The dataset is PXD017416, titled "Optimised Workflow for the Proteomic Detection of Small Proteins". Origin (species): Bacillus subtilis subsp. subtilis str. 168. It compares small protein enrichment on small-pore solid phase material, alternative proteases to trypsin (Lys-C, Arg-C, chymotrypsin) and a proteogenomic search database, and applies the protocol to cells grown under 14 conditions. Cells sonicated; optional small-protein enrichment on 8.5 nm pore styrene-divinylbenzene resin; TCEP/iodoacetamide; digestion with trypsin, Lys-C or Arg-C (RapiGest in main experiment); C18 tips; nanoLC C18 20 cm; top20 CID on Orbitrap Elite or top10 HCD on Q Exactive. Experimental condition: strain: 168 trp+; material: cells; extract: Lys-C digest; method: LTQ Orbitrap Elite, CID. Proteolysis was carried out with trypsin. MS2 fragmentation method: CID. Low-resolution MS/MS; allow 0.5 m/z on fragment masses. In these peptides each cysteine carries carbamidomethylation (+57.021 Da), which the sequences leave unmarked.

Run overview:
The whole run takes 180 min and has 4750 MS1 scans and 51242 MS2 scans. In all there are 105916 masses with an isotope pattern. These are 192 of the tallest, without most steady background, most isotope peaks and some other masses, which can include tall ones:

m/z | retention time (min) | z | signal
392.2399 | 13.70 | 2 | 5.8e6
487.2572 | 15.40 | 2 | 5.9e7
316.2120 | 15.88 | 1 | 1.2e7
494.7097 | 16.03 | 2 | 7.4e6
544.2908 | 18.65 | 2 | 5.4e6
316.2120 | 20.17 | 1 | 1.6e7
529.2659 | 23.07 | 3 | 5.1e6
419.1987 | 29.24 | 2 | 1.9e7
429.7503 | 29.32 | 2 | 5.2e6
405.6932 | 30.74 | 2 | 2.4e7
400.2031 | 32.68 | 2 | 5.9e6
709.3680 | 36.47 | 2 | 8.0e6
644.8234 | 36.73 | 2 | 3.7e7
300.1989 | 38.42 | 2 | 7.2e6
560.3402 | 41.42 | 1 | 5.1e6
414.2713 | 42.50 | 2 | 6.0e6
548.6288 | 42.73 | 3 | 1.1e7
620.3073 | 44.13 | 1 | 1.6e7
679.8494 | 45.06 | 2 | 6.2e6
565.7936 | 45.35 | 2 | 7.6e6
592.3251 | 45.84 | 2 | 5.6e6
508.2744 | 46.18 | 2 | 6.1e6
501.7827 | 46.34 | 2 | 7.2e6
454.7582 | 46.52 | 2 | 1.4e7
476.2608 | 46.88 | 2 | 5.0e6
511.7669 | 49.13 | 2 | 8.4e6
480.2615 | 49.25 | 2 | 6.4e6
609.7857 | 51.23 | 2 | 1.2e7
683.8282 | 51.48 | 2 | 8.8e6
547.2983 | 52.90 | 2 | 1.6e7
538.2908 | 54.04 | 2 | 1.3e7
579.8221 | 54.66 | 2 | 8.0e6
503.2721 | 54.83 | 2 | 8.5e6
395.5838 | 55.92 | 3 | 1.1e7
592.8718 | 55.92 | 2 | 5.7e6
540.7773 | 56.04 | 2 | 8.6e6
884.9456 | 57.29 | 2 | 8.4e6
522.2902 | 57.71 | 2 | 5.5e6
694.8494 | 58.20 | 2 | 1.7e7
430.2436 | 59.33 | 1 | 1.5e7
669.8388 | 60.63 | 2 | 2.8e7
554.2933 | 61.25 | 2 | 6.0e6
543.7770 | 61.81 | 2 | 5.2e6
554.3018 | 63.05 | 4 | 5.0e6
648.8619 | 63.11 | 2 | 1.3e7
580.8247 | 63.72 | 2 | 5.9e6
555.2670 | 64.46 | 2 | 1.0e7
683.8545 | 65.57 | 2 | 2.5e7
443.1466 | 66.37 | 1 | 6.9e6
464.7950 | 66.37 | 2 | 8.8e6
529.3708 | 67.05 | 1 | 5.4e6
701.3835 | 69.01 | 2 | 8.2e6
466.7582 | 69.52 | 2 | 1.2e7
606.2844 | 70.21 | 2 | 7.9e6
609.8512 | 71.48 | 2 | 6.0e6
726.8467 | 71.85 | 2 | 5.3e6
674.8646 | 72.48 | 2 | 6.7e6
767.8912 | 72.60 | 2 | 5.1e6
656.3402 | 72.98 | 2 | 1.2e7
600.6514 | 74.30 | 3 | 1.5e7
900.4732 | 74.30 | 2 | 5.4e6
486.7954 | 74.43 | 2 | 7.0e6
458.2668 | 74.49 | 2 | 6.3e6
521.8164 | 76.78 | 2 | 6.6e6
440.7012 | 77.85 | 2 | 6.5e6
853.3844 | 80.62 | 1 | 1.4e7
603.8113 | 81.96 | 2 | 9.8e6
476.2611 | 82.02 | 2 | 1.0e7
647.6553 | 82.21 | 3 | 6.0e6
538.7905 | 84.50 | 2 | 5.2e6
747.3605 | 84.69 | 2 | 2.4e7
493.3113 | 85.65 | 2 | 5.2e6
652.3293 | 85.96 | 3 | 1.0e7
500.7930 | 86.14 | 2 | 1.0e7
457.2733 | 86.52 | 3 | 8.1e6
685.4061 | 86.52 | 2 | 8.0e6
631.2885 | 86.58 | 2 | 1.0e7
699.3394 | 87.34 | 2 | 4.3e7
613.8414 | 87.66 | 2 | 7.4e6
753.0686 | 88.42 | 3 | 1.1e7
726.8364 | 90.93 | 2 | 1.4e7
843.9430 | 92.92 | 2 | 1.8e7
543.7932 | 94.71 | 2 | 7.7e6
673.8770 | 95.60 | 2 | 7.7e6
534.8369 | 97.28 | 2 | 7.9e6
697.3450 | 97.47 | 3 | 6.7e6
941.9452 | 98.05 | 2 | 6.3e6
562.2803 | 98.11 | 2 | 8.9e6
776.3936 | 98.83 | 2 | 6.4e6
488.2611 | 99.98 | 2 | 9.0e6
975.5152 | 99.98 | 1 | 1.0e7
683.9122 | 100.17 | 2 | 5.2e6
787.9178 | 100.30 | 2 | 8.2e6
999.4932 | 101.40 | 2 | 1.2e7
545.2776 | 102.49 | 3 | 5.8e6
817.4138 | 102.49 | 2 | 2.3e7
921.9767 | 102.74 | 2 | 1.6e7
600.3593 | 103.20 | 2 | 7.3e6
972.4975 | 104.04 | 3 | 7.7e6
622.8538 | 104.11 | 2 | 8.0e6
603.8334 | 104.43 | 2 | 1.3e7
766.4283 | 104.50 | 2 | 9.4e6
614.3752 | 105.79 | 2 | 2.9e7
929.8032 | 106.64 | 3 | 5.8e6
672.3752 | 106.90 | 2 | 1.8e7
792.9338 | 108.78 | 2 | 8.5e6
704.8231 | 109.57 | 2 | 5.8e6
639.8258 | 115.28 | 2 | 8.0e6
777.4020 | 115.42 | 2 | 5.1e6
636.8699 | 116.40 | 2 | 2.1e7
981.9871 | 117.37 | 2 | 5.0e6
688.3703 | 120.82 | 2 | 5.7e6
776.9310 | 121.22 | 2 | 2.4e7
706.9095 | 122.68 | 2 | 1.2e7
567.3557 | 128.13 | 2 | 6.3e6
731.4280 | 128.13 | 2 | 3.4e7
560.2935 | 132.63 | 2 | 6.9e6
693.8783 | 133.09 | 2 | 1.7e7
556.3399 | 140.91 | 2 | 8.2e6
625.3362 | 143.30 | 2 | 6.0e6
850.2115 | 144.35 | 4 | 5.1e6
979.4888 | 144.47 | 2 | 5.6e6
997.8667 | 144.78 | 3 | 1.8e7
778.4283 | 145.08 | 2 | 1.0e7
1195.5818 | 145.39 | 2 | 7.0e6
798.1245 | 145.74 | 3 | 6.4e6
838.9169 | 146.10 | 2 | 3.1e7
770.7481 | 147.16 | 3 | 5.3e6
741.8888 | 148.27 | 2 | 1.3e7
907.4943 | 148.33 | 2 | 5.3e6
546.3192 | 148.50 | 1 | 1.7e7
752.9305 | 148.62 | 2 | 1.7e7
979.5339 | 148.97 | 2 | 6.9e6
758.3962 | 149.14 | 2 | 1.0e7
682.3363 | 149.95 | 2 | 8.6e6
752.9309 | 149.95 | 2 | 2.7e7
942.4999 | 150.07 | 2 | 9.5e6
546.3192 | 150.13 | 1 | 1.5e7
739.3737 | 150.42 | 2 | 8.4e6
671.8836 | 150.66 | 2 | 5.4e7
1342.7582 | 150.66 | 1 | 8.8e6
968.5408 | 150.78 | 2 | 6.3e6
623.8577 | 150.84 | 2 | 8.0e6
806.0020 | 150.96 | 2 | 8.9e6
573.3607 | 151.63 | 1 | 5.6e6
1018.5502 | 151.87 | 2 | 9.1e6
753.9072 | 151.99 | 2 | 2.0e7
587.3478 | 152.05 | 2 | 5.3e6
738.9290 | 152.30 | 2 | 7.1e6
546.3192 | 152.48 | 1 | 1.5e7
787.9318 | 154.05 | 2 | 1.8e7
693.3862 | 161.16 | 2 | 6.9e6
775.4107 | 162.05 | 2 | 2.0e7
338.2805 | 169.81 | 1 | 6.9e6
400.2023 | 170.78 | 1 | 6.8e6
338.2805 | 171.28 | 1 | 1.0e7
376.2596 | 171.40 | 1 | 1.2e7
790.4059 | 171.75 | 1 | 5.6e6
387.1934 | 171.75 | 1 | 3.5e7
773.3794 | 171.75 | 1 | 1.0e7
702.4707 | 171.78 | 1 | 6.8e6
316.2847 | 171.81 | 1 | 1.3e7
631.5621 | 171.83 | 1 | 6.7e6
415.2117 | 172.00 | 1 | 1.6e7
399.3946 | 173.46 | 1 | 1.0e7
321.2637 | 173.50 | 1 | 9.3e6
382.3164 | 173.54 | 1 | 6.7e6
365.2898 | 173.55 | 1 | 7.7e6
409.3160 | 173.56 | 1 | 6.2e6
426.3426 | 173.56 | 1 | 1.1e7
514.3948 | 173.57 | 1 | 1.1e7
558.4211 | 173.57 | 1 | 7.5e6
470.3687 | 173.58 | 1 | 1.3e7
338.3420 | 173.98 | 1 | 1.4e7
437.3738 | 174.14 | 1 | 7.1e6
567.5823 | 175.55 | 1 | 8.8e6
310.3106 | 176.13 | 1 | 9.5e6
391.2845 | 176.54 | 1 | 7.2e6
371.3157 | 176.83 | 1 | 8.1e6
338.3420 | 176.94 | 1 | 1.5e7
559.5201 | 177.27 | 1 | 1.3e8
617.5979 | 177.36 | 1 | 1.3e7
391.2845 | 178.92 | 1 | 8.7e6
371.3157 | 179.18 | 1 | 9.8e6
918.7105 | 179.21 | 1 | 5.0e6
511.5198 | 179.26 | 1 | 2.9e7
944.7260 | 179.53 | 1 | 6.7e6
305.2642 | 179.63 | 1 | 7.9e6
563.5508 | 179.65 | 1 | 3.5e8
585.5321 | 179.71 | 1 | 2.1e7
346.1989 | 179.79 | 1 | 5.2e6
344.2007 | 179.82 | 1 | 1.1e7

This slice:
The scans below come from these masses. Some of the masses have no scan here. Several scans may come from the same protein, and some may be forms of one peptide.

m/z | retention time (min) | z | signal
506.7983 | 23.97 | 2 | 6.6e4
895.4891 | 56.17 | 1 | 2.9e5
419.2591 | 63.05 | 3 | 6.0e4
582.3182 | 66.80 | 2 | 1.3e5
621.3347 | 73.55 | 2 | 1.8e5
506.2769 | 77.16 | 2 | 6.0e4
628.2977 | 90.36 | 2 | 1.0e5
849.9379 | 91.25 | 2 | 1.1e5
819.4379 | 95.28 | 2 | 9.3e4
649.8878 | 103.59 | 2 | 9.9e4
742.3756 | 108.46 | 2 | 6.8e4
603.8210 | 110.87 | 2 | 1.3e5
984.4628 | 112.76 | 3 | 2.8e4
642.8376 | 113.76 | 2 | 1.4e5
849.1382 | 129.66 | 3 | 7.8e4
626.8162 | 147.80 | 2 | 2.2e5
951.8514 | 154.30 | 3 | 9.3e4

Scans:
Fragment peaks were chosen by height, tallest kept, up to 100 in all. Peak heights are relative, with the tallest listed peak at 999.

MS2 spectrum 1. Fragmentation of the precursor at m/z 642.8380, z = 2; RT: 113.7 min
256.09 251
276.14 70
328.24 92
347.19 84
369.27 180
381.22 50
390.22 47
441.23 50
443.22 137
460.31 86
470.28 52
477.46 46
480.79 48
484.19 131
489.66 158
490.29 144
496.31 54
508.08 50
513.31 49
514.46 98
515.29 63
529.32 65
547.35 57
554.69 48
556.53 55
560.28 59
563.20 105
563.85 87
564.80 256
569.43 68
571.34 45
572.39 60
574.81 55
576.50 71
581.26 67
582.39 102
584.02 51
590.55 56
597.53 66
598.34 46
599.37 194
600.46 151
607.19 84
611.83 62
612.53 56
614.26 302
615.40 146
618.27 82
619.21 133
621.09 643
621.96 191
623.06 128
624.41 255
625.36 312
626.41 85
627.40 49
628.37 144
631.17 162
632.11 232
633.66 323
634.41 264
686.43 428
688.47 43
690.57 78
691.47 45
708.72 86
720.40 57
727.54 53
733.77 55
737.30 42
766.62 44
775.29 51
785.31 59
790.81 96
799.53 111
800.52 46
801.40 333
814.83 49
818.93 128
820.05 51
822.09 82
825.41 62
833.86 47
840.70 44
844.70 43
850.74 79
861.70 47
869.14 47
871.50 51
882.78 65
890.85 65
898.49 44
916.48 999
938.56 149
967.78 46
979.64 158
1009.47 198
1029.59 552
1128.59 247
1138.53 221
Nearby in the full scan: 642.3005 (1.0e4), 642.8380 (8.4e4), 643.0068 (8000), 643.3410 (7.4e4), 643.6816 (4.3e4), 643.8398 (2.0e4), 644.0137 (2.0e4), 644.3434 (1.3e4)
Explained peaks:
mz,ion
276.14,y2 +EK
347.19,y3 +A
460.31,y4 +L
686.43,y6 +PE
801.40,y7 +D
916.48,y8 +D
1029.59,y9 +L
1128.59,y10 +V
564.80,y10(2+)
256.09,b2 +[Carbamyl]-IV
369.27,b3 +L
484.19,b4 +D
599.37,b5 +D
825.41,b7 +PE
938.56,b8 +L
1009.47,b9 +A
1138.53,b10 +E
572.39,y5-NH3
898.49,y8-H2O
581.26,b5-H2O
633.66,precursor-H2O(2+)
Peptide: [Carbamyl]-IVLDDPELAEK, 0.85 / anything else, 0.15
From: Dimodular nonribosomal peptide synthase (dhbF, P45745)

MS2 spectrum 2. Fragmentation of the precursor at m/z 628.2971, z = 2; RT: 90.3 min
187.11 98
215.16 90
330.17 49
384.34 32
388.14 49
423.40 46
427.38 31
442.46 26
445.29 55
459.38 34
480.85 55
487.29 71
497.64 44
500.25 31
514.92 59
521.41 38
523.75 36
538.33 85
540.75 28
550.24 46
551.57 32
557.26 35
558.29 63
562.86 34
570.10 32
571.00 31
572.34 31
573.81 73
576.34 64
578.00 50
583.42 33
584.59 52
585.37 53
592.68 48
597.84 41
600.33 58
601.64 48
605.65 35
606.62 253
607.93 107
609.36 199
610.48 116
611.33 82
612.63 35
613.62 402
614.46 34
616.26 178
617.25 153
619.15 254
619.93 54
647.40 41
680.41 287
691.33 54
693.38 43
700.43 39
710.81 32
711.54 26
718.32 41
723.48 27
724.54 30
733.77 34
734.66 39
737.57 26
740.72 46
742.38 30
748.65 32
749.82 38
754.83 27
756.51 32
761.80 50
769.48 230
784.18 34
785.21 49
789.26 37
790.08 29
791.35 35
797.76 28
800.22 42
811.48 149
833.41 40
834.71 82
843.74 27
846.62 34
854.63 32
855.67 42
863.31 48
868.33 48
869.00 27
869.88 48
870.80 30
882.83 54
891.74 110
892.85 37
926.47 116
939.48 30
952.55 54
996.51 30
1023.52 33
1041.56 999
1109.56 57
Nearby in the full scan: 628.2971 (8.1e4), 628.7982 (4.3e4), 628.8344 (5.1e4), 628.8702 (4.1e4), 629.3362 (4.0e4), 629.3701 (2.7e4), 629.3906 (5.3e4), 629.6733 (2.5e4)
Explained peaks:
mz,ion
423.40,y3 +YIK
538.33,y4 +D
609.36,y5 +A
680.41,y6 +A
811.48,y7 +M
926.47,y8 +D
1041.56,y9 +D
215.16,b2 +TL
330.17,b3 +D
445.29,b4 +D
576.34,b5 +M
647.40,b6 +A
718.32,b7 +A
833.41,b8 +D
996.51,b9 +Y
1109.56,b10 +I
1023.52,y9-H2O
558.29,b5-H2O
700.43,b7-H2O
187.11,a2
619.15,precursor-H2O(2+)
Peptide: TLDDMAADYIK, 0.99
From: Dimodular nonribosomal peptide synthase (dhbF, P45745)

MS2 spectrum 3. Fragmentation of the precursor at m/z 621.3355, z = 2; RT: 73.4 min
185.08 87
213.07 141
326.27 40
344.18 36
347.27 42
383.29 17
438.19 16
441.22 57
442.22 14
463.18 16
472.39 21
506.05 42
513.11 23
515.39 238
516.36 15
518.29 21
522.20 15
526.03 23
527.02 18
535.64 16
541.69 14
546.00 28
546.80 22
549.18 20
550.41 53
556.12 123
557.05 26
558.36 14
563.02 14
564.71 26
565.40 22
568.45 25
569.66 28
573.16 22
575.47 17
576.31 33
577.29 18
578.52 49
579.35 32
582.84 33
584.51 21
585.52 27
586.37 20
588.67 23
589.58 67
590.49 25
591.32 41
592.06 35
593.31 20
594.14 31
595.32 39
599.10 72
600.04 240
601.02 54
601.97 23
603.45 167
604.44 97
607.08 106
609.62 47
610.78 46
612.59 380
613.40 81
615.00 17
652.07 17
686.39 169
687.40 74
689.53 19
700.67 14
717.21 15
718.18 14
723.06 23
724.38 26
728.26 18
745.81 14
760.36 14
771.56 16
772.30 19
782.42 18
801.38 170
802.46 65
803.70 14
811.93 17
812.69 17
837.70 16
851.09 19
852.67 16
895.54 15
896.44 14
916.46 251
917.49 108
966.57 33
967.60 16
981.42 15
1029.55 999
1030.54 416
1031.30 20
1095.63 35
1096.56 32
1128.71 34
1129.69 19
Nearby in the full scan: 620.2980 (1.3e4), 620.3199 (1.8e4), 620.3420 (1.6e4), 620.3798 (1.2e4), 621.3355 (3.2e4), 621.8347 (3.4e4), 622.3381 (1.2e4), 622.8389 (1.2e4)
Relative to scan 1, the neutral mass is about 43.00 Da lighter. Shared peaks include that scan's y3, y6, y7, y8, y9 and y10. Shifted by that mass: that scan's b2 to 213.07, b3 to 326.27, b4 to 441.22, b9 to 966.57, b10 to 1095.63.
Explained peaks:
mz,ion
347.27,y3 +AEK
686.39,y6 +PEL
801.38,y7 +D
916.46,y8 +D
1029.55,y9 +L
515.39,y9(2+)
1128.71,y10 +V
213.07,b2 +IV
326.27,b3 +L
441.22,b4 +D
966.57,b9
1095.63,b10 +E
185.08,a2
612.59,precursor-H2O(2+)
687.40,y6 13C
802.46,y7 13C
917.49,y8 13C
967.60,b9 13C
1030.54,y9 13C
1129.69,y10 13C
Peptide: IVLDDPELAEK, 0.99
From: Dimodular nonribosomal peptide synthase (dhbF, P45745)

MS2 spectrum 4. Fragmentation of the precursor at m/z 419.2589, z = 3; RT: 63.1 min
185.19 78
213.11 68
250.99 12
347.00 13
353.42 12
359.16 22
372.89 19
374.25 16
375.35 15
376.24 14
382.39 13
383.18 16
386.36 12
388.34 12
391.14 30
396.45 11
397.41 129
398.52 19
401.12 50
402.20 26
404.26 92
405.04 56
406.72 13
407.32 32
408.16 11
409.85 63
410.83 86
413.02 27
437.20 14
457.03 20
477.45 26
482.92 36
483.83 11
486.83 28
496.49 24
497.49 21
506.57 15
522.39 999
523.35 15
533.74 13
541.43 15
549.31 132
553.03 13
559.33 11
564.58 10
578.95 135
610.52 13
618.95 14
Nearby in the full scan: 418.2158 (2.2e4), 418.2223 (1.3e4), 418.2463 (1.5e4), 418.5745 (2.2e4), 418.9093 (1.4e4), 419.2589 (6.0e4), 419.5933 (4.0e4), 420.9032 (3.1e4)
Explained peaks:
mz,ion
486.83,y8(2+)
522.39,y9(2+) +A
578.95,y10(2+) +L
213.11,b2 +VL
185.19,a2
Peptide: VLAVKLEELNK, 0.99
From: Dimodular nonribosomal peptide synthase (dhbF, P45745)

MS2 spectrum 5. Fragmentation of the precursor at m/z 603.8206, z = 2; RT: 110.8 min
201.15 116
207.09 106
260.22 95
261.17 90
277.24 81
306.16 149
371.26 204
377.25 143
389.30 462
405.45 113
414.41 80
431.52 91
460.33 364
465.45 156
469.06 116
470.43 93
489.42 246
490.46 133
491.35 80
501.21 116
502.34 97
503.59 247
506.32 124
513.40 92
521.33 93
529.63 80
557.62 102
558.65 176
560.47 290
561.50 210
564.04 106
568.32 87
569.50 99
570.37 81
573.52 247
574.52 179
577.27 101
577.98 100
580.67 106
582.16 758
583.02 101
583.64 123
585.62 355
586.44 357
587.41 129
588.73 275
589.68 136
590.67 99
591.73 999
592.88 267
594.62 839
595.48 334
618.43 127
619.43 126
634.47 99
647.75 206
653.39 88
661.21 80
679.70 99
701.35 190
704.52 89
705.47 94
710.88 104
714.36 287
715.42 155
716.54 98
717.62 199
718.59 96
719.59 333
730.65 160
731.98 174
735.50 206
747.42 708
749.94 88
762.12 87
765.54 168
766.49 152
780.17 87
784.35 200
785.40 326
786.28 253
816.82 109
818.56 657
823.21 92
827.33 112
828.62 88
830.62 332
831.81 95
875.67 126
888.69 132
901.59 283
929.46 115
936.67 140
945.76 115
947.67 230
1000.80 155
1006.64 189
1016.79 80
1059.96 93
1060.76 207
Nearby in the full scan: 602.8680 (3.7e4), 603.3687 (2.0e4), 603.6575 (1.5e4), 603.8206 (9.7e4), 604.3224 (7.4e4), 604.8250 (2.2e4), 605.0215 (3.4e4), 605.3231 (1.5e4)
Explained peaks:
mz,ion
260.22,y2 +LK
389.30,y3 +E
460.33,y4 +A
573.52,y5 +I
830.62,y7 +EQ
901.59,y8 +A
1000.80,y9 +V
207.09,b1 +[Carbamyl]-Y
306.16,b2 +V
377.25,b3 +A
506.32,b4 +E
634.47,b5 +Q
747.42,b6 +I
818.56,b7 +A
947.67,b8 +E
1060.76,b9 +L
594.62,precursor-H2O(2+)
831.81,y7 13C
Peptide: [Carbamyl]-YVAEQIAELK, 0.90
From: Uncharacterized metal-dependent hydrolase YabD (yabD, P37545)

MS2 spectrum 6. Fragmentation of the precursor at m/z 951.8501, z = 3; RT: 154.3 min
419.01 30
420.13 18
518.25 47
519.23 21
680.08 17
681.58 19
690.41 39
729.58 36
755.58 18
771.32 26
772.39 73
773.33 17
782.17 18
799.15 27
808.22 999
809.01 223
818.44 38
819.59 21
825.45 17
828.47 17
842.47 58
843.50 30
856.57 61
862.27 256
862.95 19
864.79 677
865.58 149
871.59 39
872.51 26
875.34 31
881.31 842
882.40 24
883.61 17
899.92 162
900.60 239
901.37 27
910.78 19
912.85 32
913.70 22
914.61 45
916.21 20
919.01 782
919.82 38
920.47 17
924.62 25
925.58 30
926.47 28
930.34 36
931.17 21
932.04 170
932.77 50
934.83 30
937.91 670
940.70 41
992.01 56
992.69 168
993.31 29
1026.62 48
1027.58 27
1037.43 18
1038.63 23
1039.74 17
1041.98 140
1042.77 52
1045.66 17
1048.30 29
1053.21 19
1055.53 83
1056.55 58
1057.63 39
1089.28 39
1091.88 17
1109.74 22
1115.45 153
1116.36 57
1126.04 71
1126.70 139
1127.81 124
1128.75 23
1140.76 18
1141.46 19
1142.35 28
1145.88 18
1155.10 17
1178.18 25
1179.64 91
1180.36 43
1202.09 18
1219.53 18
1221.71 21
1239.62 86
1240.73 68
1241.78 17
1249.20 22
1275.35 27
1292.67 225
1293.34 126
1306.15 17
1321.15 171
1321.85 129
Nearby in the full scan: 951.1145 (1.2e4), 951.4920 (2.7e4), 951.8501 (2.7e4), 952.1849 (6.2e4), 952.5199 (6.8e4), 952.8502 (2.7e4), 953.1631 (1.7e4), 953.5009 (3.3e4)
Explained peaks:
mz,ion
818.44,y8
808.22,y15(2+)
864.79,y16(2+) +L
899.92,y17(2+) +A
1041.98,y20(2+) +VAL
1115.45,y21(2+) +F
1179.64,y22(2+) +Q
1292.67,y24(2+) +PE
1321.15,y25(2+) +G
881.31,y25(3+)
919.01,y26(3+) +I
772.39,b7
871.59,b8 +V
1055.53,b10 +AL
1126.70,b11 +A
1239.62,b12 +L
1221.71,b12-H2O
773.33,b7 13C
819.59,y8 13C
872.51,b8 13C
1056.55,b10 13C
1127.81,b11 13C
1240.73,b12 13C
Peptide: [Carbamyl]-GIGPEQFVALALPRSPEMVASMLGVLK, 0.65 / anything else, 0.35
From: Dimodular nonribosomal peptide synthase (dhbF, P45745), if the peptide is right

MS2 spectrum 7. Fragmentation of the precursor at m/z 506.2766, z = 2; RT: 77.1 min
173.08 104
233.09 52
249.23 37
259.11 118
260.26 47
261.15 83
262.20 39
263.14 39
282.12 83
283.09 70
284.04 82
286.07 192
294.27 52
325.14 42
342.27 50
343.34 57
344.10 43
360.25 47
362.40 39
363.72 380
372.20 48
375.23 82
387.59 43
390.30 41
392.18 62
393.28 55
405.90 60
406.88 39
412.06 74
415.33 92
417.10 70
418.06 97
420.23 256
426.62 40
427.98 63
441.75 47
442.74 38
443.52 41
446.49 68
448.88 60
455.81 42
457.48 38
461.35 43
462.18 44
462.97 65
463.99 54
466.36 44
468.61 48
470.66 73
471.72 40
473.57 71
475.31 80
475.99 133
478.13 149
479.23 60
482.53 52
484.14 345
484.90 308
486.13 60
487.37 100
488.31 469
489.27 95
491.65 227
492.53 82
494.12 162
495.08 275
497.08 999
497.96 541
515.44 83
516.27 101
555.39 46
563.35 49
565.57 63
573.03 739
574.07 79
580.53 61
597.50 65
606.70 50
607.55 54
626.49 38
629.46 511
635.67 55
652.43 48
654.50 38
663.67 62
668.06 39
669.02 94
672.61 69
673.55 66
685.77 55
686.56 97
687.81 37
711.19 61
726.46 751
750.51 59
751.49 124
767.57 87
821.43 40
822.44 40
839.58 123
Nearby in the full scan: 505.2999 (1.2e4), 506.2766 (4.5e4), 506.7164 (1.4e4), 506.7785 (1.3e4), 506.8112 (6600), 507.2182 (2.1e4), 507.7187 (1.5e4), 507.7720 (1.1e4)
Explained peaks:
mz,ion
415.33,y4
516.27,y5 +T
629.46,y6 +L
726.46,y7 +P
363.72,y7(2+)
839.58,y8 +L
420.23,y8(2+)
173.08,b1 +[Carbamyl]-E
286.07,b2 +L
497.08,precursor-H2O(2+)
Peptide: [Carbamyl]-ELPLTPNGK, 0.85 / anything else, 0.15
From: Dimodular nonribosomal peptide synthase (dhbF, P45745)

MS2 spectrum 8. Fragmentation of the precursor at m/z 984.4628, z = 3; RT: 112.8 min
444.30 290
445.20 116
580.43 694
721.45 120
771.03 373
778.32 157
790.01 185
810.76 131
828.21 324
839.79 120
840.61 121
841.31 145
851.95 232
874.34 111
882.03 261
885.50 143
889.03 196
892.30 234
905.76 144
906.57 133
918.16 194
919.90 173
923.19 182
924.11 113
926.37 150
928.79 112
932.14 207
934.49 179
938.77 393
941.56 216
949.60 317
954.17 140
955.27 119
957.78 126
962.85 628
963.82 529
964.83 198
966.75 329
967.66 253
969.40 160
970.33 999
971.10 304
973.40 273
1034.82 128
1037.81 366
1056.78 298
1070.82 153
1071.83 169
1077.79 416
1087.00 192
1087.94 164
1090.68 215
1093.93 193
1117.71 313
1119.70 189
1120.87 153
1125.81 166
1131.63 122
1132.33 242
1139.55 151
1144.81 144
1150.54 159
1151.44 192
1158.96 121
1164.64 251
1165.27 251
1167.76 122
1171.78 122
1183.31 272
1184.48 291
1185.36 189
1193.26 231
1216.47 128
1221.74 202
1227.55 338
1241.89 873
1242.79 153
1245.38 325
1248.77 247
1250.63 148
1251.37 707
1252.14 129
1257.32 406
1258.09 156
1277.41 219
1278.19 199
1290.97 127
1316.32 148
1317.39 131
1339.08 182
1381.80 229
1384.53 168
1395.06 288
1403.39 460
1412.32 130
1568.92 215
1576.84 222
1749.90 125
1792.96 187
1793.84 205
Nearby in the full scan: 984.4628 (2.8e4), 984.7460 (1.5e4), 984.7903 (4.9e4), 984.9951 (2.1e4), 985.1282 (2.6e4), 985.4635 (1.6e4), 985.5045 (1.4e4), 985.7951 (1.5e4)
Explained peaks:
mz,ion
580.43,y9(2+)
778.32,b7
1090.68,b10 +QAI
1576.84,b14
839.79,b15(2+) +T
1792.96,b16 +D
1056.78,b18(2+) +YR
1193.26,b21(2+) +GSE
1257.32,b22(2+) +Q
1403.39,b24(2+) +YE
1119.70,b20-H2O(2+)
1793.84,b16 13C
Peptide: [Carbamyl]-SRSFGSLQAILEEDTDYRGSEQYEK, 0.65 / anything else, 0.35
From: Dimodular nonribosomal peptide synthase (dhbF, P45745), if the peptide is right

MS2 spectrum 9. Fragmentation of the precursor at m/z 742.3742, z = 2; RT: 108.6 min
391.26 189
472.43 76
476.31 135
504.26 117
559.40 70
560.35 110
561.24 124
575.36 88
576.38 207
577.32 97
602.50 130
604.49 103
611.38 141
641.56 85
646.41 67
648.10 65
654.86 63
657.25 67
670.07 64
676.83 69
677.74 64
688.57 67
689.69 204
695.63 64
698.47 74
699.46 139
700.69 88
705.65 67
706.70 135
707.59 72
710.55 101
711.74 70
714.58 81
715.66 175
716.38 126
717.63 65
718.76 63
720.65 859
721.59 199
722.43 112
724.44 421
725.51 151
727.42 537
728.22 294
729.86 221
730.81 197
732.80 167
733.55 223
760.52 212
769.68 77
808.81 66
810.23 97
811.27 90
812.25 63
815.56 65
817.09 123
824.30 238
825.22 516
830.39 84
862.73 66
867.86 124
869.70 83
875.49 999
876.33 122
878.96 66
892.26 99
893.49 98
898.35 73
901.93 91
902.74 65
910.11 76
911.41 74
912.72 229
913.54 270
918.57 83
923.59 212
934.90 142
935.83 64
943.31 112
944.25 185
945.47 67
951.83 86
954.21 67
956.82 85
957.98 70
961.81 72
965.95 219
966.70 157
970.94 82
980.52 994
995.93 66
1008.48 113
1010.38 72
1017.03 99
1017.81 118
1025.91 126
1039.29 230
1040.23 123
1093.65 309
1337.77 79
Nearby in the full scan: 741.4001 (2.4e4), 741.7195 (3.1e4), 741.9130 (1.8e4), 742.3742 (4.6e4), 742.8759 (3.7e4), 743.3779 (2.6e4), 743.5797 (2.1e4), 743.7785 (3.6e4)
Explained peaks:
mz,ion
476.31,y4
575.36,y5 +V
646.41,y6 +A
760.52,y7 +N
923.59,y8 +Y
980.52,y9 +G
1093.65,y10 +I
611.38,y11(2+) +Q
391.26,b3 +DFQ
504.26,b4 +I
561.24,b5 +G
724.44,b6 +Y
1008.48,b9 +NAV
1337.77,b12 +DLT
733.55,precursor-H2O(2+)
725.51,b6 13C
Peptide: DFQIGYNAVDLTK, 0.99
From: Uncharacterized protein YnbB (ynbB, P94479)

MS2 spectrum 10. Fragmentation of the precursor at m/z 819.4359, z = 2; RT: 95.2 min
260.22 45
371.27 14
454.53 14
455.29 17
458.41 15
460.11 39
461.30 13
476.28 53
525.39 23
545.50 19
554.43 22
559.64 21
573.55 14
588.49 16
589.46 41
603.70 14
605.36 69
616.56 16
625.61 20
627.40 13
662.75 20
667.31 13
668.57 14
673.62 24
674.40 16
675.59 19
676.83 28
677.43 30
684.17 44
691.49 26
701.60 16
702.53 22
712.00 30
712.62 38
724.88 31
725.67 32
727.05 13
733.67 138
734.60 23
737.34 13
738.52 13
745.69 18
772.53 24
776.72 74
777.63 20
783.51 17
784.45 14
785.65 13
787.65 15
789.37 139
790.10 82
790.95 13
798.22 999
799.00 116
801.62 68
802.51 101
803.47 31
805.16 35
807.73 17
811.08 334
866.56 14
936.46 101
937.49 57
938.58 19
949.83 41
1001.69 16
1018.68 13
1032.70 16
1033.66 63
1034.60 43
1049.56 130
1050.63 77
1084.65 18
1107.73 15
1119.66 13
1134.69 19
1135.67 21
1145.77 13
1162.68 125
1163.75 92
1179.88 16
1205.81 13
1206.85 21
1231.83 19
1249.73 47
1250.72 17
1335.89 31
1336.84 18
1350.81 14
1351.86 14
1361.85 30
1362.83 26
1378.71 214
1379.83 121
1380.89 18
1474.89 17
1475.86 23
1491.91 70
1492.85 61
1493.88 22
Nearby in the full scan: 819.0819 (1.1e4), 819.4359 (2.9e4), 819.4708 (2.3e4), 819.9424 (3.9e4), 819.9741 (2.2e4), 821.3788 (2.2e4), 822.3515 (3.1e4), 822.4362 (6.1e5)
Explained peaks: none made
Peptide: not identified

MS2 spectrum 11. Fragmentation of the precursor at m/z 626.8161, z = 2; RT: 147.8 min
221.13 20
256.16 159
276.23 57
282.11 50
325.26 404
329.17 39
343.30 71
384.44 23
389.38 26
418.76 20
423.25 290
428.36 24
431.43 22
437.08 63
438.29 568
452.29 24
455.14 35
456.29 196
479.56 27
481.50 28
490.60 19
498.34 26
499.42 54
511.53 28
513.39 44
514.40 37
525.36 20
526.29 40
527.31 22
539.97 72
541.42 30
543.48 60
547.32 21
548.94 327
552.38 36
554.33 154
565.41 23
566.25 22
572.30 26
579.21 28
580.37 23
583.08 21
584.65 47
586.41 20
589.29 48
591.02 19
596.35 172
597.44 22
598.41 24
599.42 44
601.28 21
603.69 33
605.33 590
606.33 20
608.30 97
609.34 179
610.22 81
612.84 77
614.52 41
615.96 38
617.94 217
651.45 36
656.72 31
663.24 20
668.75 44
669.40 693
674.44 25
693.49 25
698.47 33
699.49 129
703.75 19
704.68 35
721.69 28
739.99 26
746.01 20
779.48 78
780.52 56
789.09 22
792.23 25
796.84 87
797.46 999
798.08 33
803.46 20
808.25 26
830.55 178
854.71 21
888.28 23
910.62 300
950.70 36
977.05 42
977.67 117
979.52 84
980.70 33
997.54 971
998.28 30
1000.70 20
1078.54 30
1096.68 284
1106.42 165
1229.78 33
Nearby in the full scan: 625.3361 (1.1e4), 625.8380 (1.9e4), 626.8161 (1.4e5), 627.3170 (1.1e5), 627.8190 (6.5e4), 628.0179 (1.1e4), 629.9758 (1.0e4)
Explained peaks:
mz,ion
276.23,y2 +EK
423.25,y3 +F
554.33,y4 +M
669.40,y5 +D
797.46,y6 +Q
910.62,y7 +L
997.54,y8 +S
1096.68,y9 +V
548.94,y9(2+)
256.16,b2 +[Carbamyl]-LV
343.30,b3 +S
456.29,b4 +L
699.49,b6 +QD
830.55,b7 +M
977.67,b8 +F
651.45,y5-H2O
779.48,y6-H2O
979.52,y8-H2O
325.26,b3-H2O
438.29,b4-H2O
428.36,a4
617.94,precursor-H2O(2+)
980.70,y8-H2O 13C
Peptide: [Carbamyl]-LVSLQDMFEK, 0.90
From: Dimodular nonribosomal peptide synthase (dhbF, P45745)

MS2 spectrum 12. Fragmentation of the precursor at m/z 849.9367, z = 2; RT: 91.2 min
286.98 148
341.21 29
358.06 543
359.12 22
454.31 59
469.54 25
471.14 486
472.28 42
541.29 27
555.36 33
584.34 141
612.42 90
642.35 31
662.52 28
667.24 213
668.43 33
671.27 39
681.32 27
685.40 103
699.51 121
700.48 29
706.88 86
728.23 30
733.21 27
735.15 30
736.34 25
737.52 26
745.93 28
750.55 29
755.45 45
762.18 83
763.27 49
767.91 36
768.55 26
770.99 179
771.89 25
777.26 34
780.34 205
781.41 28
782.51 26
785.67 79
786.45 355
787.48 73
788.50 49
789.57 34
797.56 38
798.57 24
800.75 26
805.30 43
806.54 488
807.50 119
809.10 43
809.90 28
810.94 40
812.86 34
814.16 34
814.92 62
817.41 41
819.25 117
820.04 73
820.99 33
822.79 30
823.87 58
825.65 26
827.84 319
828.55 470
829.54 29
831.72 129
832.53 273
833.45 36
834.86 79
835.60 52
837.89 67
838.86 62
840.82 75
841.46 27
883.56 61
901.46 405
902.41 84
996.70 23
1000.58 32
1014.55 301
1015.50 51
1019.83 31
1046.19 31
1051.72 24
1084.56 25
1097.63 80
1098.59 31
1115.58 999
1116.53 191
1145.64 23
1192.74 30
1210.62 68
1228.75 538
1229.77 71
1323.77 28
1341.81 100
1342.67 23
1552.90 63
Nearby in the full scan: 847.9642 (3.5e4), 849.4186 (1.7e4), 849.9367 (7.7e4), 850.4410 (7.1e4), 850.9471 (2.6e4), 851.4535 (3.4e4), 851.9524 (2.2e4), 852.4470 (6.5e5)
Explained peaks:
mz,ion
555.36,y5
612.42,y6 +G
699.51,y7 +S
786.45,y8 +S
901.46,y9 +D
1014.55,y10 +L
1115.58,y11 +T
1228.75,y12 +I
1341.81,y13 +L
706.88,y14(2+) +A
770.99,y15(2+) +Q
286.98,b2 +[Carbamyl]-DQ
358.06,b3 +A
471.14,b4 +L
584.34,b5 +I
685.40,b6 +T
1000.58,b9 +LDS
1552.90,b15
1097.63,y11-H2O
1210.62,y12-H2O
1323.77,y13-H2O
762.18,y15-H2O(2+)
341.21,b3-NH3
667.24,b6-H2O
780.34,b7-H2O
359.12,b3 13C
472.28,b4 13C
700.48,y7 13C
787.48,y8 13C
902.41,y9 13C
1015.50,y10 13C
1116.53,y11 13C
1229.77,y12 13C
1342.67,y13 13C
Peptide: [Carbamyl]-DQALITLDSSGTGLHK, 0.90
From: Putative RNA methyltransferase YpsC (ypsC, P50840)

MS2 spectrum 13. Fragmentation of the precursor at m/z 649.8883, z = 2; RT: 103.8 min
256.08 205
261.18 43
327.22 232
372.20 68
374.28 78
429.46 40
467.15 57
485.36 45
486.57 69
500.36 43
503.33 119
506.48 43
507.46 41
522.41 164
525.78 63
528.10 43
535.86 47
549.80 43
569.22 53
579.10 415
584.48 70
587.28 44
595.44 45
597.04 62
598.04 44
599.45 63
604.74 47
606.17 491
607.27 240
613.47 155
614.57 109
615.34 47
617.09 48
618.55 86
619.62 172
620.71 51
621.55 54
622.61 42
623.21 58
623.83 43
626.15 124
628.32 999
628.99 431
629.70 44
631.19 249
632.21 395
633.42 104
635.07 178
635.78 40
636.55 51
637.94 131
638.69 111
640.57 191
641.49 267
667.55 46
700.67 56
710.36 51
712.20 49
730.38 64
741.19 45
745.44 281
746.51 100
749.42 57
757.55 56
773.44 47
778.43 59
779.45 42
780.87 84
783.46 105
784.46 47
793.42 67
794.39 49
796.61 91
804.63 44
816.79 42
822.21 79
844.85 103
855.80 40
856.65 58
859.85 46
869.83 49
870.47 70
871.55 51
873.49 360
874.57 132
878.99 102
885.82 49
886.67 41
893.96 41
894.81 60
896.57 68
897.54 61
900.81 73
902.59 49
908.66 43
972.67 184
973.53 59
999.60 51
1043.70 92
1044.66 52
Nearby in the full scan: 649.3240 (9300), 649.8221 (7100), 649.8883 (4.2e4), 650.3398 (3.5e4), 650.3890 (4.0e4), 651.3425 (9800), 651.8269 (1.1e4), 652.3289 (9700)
Relative to scan 4, the neutral mass is about 43.01 Da heavier. Shared peaks include that scan's y9(2+) and y10(2+). Moved by the same mass: scan 4's b2 to 256.08.
Explained peaks:
mz,ion
261.18,y2 +NK
374.28,y3 +L
503.33,y4 +E
632.21,y5 +E
745.44,y6 +L
873.49,y7 +K
972.67,y8 +V
1043.70,y9 +A
522.41,y9(2+)
579.10,y10(2+) +L
256.08,b2 +[Carbamyl]-VL
327.22,b3 +A
667.55,b6 +VKL
796.61,b7 +E
778.43,b7-H2O
746.51,y6 13C
874.57,y7 13C
973.53,y8 13C
1044.66,y9 13C
Peptide: [Carbamyl]-VLAVKLEELNK, 0.85 / anything else, 0.15
From: Dimodular nonribosomal peptide synthase (dhbF, P45745)

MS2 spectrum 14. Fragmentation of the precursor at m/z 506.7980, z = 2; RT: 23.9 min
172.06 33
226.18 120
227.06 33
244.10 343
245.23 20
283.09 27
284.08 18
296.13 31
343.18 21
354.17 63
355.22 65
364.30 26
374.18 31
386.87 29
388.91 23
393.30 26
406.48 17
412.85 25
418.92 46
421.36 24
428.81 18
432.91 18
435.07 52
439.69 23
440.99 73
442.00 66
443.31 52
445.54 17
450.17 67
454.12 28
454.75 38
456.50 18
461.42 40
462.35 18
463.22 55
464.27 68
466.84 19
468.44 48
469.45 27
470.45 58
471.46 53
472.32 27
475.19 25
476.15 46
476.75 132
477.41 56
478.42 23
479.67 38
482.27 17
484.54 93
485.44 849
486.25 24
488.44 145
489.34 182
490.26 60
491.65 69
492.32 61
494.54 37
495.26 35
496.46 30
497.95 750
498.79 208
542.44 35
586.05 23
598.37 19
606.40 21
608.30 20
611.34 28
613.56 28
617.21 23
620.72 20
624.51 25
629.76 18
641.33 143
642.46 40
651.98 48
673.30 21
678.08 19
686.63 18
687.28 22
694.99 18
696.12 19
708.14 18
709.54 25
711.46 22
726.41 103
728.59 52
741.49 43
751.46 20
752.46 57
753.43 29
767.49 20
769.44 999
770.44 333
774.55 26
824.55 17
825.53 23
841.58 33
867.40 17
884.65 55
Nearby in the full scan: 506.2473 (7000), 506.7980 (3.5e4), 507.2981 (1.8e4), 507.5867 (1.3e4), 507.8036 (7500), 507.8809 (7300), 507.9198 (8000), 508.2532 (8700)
Explained peaks:
mz,ion
244.10,y2 +PK
841.58,y7
172.06,b1 +[Carbamyl]-Q
641.33,b5
769.44,b6 +Q
226.18,y2-H2O
751.46,b6-H2O
752.46,b6-NH3
497.95,precursor-H2O(2+)
642.46,b5 13C
753.43,b6-NH3 13C
770.44,b6 13C
Peptide: [Carbamyl]-QIRTVQPK, 0.90
From: Dimodular nonribosomal peptide synthase (dhbF, P45745)

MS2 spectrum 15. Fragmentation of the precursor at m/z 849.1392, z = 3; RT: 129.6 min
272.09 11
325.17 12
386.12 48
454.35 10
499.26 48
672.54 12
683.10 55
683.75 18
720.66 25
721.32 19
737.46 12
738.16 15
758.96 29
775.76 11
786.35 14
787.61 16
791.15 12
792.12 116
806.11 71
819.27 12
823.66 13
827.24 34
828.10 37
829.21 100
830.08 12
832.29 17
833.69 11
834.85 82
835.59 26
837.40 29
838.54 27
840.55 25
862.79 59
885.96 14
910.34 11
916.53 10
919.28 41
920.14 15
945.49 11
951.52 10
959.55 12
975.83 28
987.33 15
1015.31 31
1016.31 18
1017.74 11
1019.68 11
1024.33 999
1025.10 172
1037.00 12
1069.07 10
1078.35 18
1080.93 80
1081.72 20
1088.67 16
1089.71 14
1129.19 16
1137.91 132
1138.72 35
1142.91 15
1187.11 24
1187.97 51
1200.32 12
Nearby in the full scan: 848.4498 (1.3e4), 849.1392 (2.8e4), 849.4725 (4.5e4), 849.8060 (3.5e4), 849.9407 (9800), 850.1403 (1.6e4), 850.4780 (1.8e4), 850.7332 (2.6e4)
Explained peaks:
mz,ion
806.11,y14(2+)
862.79,y15(2+) +I
919.28,y16(2+) +I
975.83,y17(2+) +I
1024.33,y18(2+) +P
1080.93,y19(2+) +L
1137.91,y20(2+) +N
758.96,y20(3+)
1187.11,y21(2+) +V
792.12,y21(3+)
386.12,b3 +[Carbamyl]-EVN
499.26,b4 +L
1015.31,y18-H2O(2+)
Peptide: [Carbamyl]-EVNLPIIIHNRDATEDVVTILK, 0.85 / anything else, 0.15
From: Uncharacterized metal-dependent hydrolase YabD (yabD, P37545)

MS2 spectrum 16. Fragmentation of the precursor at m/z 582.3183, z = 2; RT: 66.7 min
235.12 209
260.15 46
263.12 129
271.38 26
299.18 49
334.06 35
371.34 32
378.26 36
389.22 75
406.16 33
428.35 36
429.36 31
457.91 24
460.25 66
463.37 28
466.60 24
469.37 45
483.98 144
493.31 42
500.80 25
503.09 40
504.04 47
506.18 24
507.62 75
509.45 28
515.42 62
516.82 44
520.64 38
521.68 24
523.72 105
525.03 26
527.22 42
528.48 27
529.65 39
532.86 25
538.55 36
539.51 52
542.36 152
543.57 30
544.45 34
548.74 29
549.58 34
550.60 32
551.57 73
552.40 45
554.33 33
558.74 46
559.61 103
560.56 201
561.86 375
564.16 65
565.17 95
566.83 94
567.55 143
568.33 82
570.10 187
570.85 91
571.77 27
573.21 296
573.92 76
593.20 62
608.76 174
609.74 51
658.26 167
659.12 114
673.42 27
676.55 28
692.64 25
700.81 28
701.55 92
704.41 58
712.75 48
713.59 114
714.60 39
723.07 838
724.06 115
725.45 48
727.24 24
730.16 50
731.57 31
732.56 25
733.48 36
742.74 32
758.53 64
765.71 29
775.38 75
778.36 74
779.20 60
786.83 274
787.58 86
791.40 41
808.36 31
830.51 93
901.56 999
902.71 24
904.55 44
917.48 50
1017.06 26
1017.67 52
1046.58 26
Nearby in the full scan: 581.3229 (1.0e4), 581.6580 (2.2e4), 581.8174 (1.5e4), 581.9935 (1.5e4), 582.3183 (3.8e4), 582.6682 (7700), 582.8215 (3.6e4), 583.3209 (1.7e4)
Against scan 5, the neutral mass is about 43.00 Da lighter. Shared peaks include scan 5's y2, y3, y4, y7 and y8. Shifted by that mass: scan 5's b2 to 263.12, b3 to 334.06, b4 to 463.37, b6 to 704.41, b7 to 775.38.
Explained peaks:
mz,ion
260.15,y2 +LK
389.22,y3 +E
460.25,y4 +A
701.55,y6 +QI
830.51,y7 +E
901.56,y8 +A
263.12,b2 +YV
334.06,b3 +A
463.37,b4 +E
704.41,b6 +QI
775.38,b7 +A
904.55,b8 +E
1017.67,b9 +L
235.12,a2
902.71,y8 13C
Peptide: YVAEQIAELK, 0.99
From: Uncharacterized metal-dependent hydrolase YabD (yabD, P37545)

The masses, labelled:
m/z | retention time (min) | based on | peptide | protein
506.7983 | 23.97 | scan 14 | [Carbamyl]-QIRTVQPK | dhbF
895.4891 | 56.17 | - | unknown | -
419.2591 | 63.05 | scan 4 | VLAVKLEELNK | dhbF
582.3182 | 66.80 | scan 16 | YVAEQIAELK | yabD
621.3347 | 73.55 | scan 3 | IVLDDPELAEK | dhbF
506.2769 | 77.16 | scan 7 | [Carbamyl]-ELPLTPNGK | dhbF
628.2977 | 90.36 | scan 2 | TLDDMAADYIK | dhbF
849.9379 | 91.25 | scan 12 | [Carbamyl]-DQALITLDSSGTGLHK | ypsC
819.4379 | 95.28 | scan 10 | unknown | -
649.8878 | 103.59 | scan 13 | [Carbamyl]-VLAVKLEELNK | dhbF
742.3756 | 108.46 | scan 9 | DFQIGYNAVDLTK | ynbB
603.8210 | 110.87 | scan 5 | [Carbamyl]-YVAEQIAELK | yabD
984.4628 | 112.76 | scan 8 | [Carbamyl]-SRSFGSLQAILEEDTDYRGSEQYEK (uncertain) | dhbF, if the peptide is right
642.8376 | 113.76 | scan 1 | [Carbamyl]-IVLDDPELAEK | dhbF
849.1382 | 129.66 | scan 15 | [Carbamyl]-EVNLPIIIHNRDATEDVVTILK | yabD
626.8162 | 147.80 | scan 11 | [Carbamyl]-LVSLQDMFEK | dhbF
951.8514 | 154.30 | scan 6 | [Carbamyl]-GIGPEQFVALALPRSPEMVASMLGVLK (uncertain) | dhbF, if the peptide is right

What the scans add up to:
- Scans 1, 2, 3, 4, 7, 11, 13 and 14: 6 peptides of Dimodular nonribosomal peptide synthase (dhbF, P45745). These scans cover residues 457-466, 934-942, 1634-1644, 2174-2192 and 2368-2378 of its 2378 residues. Scans 6 and 8 may belong here too.
- Scans 5, 15 and 16: 2 peptides of Uncharacterized metal-dependent hydrolase YabD (yabD, P37545). These scans cover residues 120-141 and 224-233 of its 255 residues.